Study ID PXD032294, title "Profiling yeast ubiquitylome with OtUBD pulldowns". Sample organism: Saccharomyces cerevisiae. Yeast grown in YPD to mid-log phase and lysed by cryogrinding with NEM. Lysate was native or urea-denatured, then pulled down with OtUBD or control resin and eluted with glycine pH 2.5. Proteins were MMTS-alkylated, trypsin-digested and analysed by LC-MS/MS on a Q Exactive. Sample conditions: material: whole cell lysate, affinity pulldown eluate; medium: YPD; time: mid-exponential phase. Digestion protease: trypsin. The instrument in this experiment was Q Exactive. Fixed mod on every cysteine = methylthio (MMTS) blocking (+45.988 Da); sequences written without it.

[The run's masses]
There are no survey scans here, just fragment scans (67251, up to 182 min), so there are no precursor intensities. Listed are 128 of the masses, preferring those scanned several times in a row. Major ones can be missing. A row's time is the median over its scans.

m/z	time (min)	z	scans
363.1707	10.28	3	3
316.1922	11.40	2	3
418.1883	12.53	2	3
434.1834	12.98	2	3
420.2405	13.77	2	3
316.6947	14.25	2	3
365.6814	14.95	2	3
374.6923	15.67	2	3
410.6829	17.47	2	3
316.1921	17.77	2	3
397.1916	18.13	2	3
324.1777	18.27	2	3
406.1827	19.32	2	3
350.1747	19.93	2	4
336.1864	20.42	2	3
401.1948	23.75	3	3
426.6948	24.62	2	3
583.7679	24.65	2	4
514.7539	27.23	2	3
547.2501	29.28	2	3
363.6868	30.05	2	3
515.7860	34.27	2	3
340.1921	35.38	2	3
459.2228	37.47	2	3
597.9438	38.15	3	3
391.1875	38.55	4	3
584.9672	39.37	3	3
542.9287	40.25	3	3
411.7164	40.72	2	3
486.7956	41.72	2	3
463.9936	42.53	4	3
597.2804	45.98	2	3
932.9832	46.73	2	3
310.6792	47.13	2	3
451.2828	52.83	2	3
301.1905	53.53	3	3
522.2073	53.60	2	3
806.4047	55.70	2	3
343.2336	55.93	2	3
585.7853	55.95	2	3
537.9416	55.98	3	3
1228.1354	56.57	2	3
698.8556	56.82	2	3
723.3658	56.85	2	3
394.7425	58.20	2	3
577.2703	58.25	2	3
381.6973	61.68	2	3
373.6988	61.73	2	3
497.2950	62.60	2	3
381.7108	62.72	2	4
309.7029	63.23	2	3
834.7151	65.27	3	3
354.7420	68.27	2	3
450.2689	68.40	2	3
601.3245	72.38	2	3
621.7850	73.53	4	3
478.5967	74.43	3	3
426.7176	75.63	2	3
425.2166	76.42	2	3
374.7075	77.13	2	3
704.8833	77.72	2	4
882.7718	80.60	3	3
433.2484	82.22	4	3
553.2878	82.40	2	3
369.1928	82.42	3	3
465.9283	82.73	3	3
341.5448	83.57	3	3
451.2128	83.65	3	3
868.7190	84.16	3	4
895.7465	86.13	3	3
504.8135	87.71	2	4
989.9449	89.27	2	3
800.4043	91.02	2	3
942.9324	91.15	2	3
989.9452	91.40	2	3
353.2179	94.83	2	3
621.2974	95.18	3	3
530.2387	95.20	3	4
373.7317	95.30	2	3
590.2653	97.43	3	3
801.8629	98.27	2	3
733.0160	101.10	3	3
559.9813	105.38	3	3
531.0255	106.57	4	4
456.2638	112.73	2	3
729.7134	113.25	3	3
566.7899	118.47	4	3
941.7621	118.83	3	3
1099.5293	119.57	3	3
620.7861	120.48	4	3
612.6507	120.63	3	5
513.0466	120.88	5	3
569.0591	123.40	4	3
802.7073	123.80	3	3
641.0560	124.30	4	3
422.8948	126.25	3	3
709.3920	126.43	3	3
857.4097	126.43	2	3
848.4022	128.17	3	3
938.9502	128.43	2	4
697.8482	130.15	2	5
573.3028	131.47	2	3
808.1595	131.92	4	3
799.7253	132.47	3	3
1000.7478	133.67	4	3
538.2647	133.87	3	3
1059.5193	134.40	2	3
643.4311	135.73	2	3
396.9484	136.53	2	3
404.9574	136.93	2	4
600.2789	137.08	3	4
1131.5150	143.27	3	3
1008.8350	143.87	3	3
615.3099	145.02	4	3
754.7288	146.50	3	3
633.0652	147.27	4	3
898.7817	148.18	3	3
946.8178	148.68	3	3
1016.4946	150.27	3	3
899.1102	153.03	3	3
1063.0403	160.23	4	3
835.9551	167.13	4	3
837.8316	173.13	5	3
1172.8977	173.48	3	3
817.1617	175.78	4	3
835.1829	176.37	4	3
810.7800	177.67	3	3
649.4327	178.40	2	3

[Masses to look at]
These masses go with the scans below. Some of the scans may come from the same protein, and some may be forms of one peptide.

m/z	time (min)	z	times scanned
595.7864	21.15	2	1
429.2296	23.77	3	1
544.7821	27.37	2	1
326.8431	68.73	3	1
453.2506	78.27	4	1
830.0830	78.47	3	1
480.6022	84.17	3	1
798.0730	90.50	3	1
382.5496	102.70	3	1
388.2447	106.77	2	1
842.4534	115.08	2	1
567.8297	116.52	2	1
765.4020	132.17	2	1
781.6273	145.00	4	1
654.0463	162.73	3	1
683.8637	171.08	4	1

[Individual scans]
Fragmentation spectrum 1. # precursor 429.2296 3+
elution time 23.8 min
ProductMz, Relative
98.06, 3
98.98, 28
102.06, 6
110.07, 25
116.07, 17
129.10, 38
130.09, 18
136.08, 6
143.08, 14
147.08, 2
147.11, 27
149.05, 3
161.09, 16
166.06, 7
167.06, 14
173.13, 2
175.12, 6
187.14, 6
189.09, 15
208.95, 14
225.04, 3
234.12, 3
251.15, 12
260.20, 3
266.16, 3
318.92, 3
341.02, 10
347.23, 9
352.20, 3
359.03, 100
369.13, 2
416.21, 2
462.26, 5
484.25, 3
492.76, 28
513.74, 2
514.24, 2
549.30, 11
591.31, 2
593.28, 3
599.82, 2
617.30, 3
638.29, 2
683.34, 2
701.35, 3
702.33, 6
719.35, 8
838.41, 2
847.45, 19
Explained peaks: 102.06: E immonium, 110.07: H immonium, 129.10: y1-H2O, 130.09: y1-NH3, 147.11: y1, 161.09: a2, 189.09: b2, 260.20: y2, 347.23: y3, 352.20: int. TIH, 462.26: y4, 484.25: y8-NH3++, 492.76: y8++, 513.74: b9++, 514.24: b9++ M+1, 549.30: y9++, 591.31: y5, 599.82: y10++, 701.35: y6-H2O, 702.33: y6-NH3, 719.35: y6, 847.45: y7
Match: STIHKQEDSIK
Probability: 0.99
From: Intracellular protein transport protein USO1 (USO1, P25386)

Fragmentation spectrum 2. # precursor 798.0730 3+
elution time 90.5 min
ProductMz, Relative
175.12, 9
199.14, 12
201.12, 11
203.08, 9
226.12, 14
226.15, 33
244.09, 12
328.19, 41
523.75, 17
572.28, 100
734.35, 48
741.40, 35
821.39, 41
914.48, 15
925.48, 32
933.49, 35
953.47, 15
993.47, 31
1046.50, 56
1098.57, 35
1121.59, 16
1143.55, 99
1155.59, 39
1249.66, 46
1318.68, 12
Explained peaks: 175.12: y1, 226.12: int. QP, 226.15: int. PK, 523.75: y9++, 572.28: y10++, 734.35: y6, 741.40: b7, 821.39: y7, 925.48: b9, 1046.50: y9, 1121.59: b11, 1143.55: y10, 1249.66: b12
Match: APKPPSYPSPVQPPQSPSFNNR
Probability: 0.90
From: BEM1-interacting protein 1 (BOI1, P38041)

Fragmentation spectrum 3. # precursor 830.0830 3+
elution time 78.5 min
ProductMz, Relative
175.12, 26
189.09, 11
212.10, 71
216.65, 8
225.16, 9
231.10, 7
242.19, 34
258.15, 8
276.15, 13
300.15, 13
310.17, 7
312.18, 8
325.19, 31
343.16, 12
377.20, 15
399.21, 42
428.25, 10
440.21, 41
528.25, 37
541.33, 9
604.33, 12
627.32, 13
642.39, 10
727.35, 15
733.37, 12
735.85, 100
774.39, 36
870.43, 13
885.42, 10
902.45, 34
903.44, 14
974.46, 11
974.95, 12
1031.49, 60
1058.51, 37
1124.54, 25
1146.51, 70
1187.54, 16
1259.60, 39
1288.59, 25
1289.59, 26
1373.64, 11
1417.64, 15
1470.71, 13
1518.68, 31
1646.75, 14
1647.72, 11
Explained peaks: 225.16: b2-NH3, 242.19: b2, 258.15: y2-H2O, 276.15: y2, 300.15: int. GEI, 377.20: y3, 428.25: b4, 541.33: b5, 604.33: y5, 642.39: b6, 733.37: y6, 870.43: y7, 974.46: y17++, 1058.51: y9, 1187.54: y10, 1288.59: y11, 1289.59: y11 M+1, 1417.64: y12, 1518.68: y13, 1646.75: y14
Match: LKGEITSLQTETESTHENLTEK
Probability: 0.99
From: Intracellular protein transport protein USO1 (USO1, P25386)

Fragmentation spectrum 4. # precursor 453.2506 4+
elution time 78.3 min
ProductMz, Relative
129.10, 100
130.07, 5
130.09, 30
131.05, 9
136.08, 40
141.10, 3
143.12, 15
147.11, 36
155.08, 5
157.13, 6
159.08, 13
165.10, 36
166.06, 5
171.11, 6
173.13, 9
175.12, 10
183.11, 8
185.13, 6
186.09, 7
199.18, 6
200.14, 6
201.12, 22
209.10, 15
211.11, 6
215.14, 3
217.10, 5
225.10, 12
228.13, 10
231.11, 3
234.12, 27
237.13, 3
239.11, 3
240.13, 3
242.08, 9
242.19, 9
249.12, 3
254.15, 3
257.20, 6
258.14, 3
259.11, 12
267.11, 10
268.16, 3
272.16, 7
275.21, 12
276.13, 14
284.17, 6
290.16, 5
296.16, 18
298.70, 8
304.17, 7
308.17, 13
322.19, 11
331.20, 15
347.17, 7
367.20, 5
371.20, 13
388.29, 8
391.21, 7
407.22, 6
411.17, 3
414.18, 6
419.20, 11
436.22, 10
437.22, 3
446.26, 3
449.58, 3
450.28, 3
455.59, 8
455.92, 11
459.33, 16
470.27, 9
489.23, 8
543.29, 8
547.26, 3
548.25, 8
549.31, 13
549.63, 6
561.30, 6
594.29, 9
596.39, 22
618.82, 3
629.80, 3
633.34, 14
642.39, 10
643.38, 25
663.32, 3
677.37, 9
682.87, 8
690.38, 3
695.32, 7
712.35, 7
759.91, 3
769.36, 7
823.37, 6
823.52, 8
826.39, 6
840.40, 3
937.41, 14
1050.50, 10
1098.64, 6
Explained peaks: 129.10: y1-H2O, 130.09: y1-NH3, 147.11: y1, 257.20: y2-H2O, 259.11: b2-NH3, 275.21: y2, 276.13: b2, 298.70: y5++, 308.17: int. AVH, 347.17: b3, 388.29: y3, 414.18: int. HEF, 450.28: int. HALK, 455.59: y11+++, 455.92: y11+++ M+1, 459.33: y4, 596.39: y5, 682.87: y11++, 695.32: b6-NH3, 712.35: b6, 823.52: y7, 1098.64: y9
Match: FQAVHEFQNLHALKK
Probability: 0.99
From: Glycogen [starch] synthase isoform 1 (GSY1, P23337)

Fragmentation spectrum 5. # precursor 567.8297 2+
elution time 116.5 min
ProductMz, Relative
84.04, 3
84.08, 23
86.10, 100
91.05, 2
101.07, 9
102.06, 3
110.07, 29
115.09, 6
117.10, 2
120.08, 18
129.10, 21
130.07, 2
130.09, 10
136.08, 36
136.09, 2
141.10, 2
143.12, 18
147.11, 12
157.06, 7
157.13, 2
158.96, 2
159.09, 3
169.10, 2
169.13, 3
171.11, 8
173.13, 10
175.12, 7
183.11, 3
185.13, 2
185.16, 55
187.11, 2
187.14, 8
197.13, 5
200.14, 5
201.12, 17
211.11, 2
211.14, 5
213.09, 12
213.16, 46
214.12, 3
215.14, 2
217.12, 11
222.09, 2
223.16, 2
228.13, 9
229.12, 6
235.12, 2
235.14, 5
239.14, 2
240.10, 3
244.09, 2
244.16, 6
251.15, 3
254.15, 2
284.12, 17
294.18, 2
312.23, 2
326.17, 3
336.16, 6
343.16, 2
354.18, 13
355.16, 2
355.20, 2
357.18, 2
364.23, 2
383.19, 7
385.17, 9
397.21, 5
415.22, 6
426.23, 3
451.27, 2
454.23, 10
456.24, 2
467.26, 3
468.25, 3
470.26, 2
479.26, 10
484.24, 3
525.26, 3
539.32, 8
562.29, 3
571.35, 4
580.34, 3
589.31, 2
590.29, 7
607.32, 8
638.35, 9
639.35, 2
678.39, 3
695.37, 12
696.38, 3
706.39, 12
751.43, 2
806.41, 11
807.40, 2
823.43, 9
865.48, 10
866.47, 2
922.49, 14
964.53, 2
Explained peaks: 84.04: Q-NH3 immonium, 84.08: K-NH3 immonium, 86.10: L/I immonium, 101.07: Q immonium, 129.10: y1-H2O, 130.09: y1-NH3, 136.08: Y immonium, 143.12: a2, 147.11: y1, 171.11: b2, 397.21: y3, 525.26: y4, 539.32: y9++, 638.35: y5, 751.43: y6, 865.48: y7, 964.53: y8
Match: GLVNIIQSYK
Probability: 0.99
From: Homeostatic regulator of DAG (CRM2, Q12275)

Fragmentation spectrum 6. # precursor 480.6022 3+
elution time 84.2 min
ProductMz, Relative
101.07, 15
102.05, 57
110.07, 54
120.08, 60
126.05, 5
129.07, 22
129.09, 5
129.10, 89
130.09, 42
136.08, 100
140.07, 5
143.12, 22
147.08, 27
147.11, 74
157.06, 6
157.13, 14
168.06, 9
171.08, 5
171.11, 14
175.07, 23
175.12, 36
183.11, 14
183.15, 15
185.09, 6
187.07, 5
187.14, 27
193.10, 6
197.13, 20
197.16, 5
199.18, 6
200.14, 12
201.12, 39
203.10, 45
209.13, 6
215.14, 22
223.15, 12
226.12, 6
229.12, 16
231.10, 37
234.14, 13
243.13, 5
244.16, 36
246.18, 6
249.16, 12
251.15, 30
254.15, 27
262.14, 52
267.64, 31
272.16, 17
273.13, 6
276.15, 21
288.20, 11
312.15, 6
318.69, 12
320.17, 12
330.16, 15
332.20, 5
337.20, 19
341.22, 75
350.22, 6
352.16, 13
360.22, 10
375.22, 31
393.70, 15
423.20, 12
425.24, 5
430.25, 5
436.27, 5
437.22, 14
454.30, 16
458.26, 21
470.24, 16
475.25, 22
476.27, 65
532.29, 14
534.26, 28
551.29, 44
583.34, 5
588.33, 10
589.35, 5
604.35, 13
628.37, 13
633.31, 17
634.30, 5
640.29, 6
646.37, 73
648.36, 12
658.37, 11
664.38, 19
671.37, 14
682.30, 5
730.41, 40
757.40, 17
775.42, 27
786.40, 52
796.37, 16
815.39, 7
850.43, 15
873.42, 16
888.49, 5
Explained peaks: no ion series assigned
Match: none found

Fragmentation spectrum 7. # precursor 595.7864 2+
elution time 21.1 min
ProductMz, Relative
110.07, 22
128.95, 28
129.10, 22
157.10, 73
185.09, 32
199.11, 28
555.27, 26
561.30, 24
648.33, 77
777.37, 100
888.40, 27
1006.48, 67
Explained peaks: 129.10: y1-H2O, 157.10: a2, 185.09: b2, 199.11: int. PT, 561.30: y6, 648.33: y7, 777.37: y8, 888.40: y9-NH3, 1006.48: y10
Match: SPTQESGNSGVK
Probability: 0.90
From: BEM1-interacting protein 1 (BOI1, P38041)

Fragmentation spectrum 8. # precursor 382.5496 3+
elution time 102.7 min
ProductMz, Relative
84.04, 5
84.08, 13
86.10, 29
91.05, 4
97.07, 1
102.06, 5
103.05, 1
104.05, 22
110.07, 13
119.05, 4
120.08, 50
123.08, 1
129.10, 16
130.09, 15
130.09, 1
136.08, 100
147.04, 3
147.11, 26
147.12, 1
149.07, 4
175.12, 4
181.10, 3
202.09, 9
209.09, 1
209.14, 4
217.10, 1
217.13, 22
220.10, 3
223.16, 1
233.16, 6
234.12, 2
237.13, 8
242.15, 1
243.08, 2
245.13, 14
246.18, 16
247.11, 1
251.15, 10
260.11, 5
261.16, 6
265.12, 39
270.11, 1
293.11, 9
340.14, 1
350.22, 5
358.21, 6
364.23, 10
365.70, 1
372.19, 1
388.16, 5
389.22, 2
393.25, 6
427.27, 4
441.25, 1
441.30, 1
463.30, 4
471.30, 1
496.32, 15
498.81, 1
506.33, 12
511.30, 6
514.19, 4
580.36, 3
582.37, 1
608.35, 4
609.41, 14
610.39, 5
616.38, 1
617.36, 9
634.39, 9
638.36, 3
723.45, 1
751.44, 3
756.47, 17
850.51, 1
Explained peaks: 84.04: E-H2O immonium, 84.08: K-NH3 immonium, 86.10: L/I immonium, 102.06: E immonium, 110.07: H immonium, 120.08: F immonium, 129.10: y1-H2O, 130.09: y1-NH3, 136.08: Y immonium, 147.11: y1, 209.14: int. HV-CO, 217.13: int. PF-CO, 223.16: int. LH-CO, 233.16: int. FI-CO, 237.13: int. HV, 245.13: int. PF, 246.18: y2, 251.15: int. LH, 261.16: int. FI, 265.12: a2, 293.11: b2, 350.22: int. LHV, 358.21: int. PFI, 364.23: int. ILH, 427.27: y7++, 463.30: int. ILHV, 471.30: int. PFIL, 496.32: y4, 511.30: int. FILH, 608.35: int. PFILH, 609.41: y5, 756.47: y6
Match: YEPFILHVK
Probability: 0.99
From: tRNA wybutosine-synthesizing protein 3 (TYW3, P53177)

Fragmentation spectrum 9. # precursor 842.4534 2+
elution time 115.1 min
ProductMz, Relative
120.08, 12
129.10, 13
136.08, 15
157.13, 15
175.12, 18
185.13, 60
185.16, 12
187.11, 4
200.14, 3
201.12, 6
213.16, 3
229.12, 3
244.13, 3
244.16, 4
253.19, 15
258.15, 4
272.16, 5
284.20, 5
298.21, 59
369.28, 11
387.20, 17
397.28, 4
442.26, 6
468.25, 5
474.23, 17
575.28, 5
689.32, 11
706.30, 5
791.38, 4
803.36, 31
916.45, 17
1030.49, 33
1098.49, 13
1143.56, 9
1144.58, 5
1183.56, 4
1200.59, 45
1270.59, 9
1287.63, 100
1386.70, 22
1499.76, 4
Explained peaks: 157.13: a2, 175.12: y1, 185.13: b2, 185.16: int. LV-CO, 187.11: int. VS, 213.16: int. LV, 244.13: int. VSG, 258.15: int. SGL, 284.20: int. ALV, 298.21: b3, 369.28: a4, 387.20: y3, 397.28: b4, 474.23: y4, 575.28: y5, 689.32: y6, 803.36: y7, 916.45: y8, 1030.49: y9, 1143.56: y10, 1183.56: y11-NH3, 1200.59: y11, 1270.59: y12-NH3, 1287.63: y12, 1386.70: y13
Match: IALVSGLNLNNTSPDR
Probability: 0.99
From: DNA polymerase delta small subunit (POL31, P46957)

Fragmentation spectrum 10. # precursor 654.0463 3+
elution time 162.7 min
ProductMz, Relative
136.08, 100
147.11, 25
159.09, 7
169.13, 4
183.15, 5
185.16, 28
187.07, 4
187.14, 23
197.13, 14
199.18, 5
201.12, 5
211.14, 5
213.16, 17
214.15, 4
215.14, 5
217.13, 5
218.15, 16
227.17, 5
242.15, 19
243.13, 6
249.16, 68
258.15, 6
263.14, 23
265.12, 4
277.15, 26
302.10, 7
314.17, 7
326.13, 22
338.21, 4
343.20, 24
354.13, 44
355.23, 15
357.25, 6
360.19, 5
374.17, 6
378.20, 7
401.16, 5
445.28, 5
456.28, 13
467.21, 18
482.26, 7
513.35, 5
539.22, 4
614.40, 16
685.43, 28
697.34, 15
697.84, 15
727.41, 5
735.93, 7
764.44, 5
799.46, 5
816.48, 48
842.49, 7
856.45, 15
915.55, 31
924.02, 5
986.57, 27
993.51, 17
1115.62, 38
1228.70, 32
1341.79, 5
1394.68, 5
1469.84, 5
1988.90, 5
Explained peaks: 136.08: Y immonium, 147.11: y1, 183.15: int. PL-CO, 187.14: int. TI-CO, 197.13: int. TI-H2O, 199.18: int. LL-CO, 211.14: int. PL, 214.15: int. IQ-CO, 215.14: int. TI, 227.17: int. LL, 242.15: int. IQ, 243.13: int. LE, 249.16: a2, 265.12: int. YT, 277.15: b2, 314.17: int. LEA, 343.20: int. TIQ, 355.23: int. IQL, 357.25: y3, 360.19: b3-H2O, 378.20: b3, 456.28: int. TIQL, 513.35: y4, 614.40: y5, 685.43: y6, 799.46: y7-NH3, 816.48: y7, 842.49: y15++, 915.55: y8, 924.02: y16++, 986.57: y9, 1115.62: y10, 1228.70: y11, 1341.79: y12, 1469.84: y13
Match: LYTIQLLEAVMATRPLK
Probability: 0.99
From: Intracellular protein transport protein USO1 (USO1, P25386)

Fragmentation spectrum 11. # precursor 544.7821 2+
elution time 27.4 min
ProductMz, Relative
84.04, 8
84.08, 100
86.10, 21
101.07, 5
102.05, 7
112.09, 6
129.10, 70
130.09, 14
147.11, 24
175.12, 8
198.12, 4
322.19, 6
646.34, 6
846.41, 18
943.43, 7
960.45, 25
Explained peaks: 84.04: E-H2O immonium, 84.08: K-NH3 immonium, 86.10: L/I immonium, 101.07: Q immonium, 102.05: E immonium, 129.10: y1-H2O, 130.09: y1-NH3, 147.11: y1, 646.34: y5, 846.41: y7, 943.43: y8-NH3, 960.45: y8
Match: KNAEEQLEK
Probability: 0.99
From: Intracellular protein transport protein USO1 (USO1, P25386)

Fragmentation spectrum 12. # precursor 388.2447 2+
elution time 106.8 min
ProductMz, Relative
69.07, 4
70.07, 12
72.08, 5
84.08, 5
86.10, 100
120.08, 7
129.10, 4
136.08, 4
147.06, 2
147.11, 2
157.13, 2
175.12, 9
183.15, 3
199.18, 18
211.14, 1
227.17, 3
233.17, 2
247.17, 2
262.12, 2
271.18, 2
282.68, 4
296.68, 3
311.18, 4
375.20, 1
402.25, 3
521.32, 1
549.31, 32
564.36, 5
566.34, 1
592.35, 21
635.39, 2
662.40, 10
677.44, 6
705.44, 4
Explained peaks: no ion series assigned
Match: no reliable match

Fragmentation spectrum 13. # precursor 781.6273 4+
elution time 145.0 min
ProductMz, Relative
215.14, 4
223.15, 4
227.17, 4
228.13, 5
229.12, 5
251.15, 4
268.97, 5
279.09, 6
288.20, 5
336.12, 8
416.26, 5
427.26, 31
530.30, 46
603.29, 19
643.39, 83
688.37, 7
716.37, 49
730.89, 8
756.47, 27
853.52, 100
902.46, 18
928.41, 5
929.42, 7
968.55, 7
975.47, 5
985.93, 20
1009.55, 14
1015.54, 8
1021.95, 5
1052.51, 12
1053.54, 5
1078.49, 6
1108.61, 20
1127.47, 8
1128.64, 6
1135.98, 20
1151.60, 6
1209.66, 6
Explained peaks: 227.17: int. IL, 228.13: int. LN, 288.20: y2, 416.26: y3, 427.26: y7++, 530.30: y4, 603.29: b5, 643.39: y5, 688.37: a6, 716.37: b6, 730.89: b13++, 756.47: y6, 853.52: y7, 928.41: b16++, 968.55: y8, 985.93: b17++, 1009.55: b9, 1108.61: b10, 1127.47: b20-NH3++, 1135.98: b20++, 1209.66: b11
Match: RPYGELPPVVTHNMCDDANDPILNQIR
Probability: 0.99
From: Glycogen [starch] synthase isoform 1 (GSY1, P23337)

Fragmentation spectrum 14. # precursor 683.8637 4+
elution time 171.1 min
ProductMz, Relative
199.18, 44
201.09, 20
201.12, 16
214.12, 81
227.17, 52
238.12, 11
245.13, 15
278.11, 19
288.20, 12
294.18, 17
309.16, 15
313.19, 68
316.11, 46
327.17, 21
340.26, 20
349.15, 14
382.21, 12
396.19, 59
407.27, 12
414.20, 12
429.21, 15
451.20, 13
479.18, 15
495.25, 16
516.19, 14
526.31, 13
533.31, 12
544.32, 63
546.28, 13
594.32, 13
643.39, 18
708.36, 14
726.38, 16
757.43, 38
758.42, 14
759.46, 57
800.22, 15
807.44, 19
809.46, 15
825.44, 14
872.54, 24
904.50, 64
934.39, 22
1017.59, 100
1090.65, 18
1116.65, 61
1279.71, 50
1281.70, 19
Explained peaks: 201.09: int. AE, 214.12: b2, 294.18: y2, 313.19: b3, 316.11: int. AED, 327.17: int. PASA, 407.27: y3, 414.20: int. PASAS, 479.18: int. DAEY, 526.31: y4-H2O, 544.32: y4, 643.39: y5, 708.36: b8-H2O, 726.38: b8, 757.43: y6, 825.44: b9, 904.50: y7, 1017.59: y8, 1116.65: y9, 1279.71: y10
Match: NVVPASASVIAEDAEYVLFNVHLFK
Probability: 0.99
From: V-type proton ATPase subunit C (VMA5, P31412)

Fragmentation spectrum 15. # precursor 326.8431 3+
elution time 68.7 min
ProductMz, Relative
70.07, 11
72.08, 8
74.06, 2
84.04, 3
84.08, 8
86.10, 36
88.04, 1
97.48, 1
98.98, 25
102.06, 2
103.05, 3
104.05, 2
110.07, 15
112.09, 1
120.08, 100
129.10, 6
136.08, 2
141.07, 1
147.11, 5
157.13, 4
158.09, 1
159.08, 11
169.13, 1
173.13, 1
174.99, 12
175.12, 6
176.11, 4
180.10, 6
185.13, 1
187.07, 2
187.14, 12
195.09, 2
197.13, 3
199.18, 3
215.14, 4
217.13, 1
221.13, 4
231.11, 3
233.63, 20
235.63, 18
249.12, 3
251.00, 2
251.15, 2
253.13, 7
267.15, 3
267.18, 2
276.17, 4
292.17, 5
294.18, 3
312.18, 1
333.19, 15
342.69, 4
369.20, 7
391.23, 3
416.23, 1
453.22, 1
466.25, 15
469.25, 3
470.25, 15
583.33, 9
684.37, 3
Explained peaks: 74.06: T immonium, 86.10: L/I immonium, 110.07: H immonium, 112.09: R-NH3 immonium, 120.08: F immonium, 141.07: int. GT-H2O, 158.09: y1-NH3, 159.08: int. GT, 175.12: y1, 187.14: int. TL-CO, 195.09: int. HG, 197.13: int. TL-H2O, 215.14: int. TL, 221.13: int. FT-CO, 231.11: int. FT-H2O, 235.63: y4++, 249.12: int. FT, 251.15: int. LH, 267.15: a2, 276.17: y2, 292.17: y5++, 333.19: y3, 342.69: y6++, 416.23: y7++, 453.22: y4-NH3, 470.25: y4, 583.33: y5, 684.37: y6
Match: FFTLHGTR
Probability: 0.99
From: BEM1-interacting protein 1 (BOI1, P38041) (or a close relative)

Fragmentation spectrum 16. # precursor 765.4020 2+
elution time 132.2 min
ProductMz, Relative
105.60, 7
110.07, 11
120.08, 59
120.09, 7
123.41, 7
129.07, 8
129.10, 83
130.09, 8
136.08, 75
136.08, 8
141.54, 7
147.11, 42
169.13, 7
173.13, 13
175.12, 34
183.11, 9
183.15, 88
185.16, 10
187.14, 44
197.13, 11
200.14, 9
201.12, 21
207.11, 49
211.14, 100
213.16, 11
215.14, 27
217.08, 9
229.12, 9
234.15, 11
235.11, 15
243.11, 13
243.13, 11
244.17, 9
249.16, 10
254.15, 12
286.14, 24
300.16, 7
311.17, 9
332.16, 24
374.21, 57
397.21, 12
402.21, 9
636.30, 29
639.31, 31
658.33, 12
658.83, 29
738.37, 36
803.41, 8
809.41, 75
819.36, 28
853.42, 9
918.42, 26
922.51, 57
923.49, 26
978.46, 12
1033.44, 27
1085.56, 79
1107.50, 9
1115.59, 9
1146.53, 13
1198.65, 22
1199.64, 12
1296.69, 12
Explained peaks: 120.08: F immonium, 129.10: y1-H2O, 130.09: y1-NH3, 136.08: Y immonium, 147.11: y1, 207.11: a2, 234.15: y2, 235.11: b2, 332.16: b3, 374.21: int. PLY, 397.21: y3, 639.31: y5, 738.37: y6, 809.41: y7, 922.51: y8, 1085.56: y9, 1115.59: b10-H2O, 1198.65: y10
Match: SFPLYIAVNQYSK
Probability: 0.99
From: BEM1-interacting protein 1 (BOI1, P38041)

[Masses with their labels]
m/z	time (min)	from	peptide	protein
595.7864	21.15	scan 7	SPTQESGNSGVK	BOI1
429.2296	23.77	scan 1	STIHKQEDSIK	USO1
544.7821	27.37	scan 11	KNAEEQLEK	USO1
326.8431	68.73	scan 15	FFTLHGTR	BOI1 (or a close relative)
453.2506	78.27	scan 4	FQAVHEFQNLHALKK	GSY1
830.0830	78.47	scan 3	LKGEITSLQTETESTHENLTEK	USO1
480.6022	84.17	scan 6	no label	-
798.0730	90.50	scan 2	APKPPSYPSPVQPPQSPSFNNR	BOI1
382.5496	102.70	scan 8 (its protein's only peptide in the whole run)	YEPFILHVK	TYW3 (rests on one peptide)
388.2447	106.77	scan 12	no label	-
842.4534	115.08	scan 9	IALVSGLNLNNTSPDR	POL31
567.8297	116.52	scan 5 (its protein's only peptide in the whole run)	GLVNIIQSYK	CRM2 (rests on one peptide)
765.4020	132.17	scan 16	SFPLYIAVNQYSK	BOI1
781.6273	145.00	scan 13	RPYGELPPVVTHNMCDDANDPILNQIR	GSY1
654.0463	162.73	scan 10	LYTIQLLEAVMATRPLK	USO1
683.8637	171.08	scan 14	NVVPASASVIAEDAEYVLFNVHLFK	VMA5

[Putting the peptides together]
- Scans 1, 3, 10 and 11: 4 peptides of Intracellular protein transport protein USO1 (USO1, P25386). These scans cover residues 159-175, 742-763, 832-842 and 1345-1353 of its 1790 residues.
- Scans 2, 7, 15 and 16: 4 peptides of BEM1-interacting protein 1 (BOI1, P38041). These scans cover residues 14-26, 86-97, 397-418 and 798-805 of its 980 residues. 1 of the peptides could also come from a close relative.
- Scans 4 and 13: 2 peptides of Glycogen [starch] synthase isoform 1 (GSY1, P23337). These scans cover residues 276-290 and 434-460 of its 708 residues.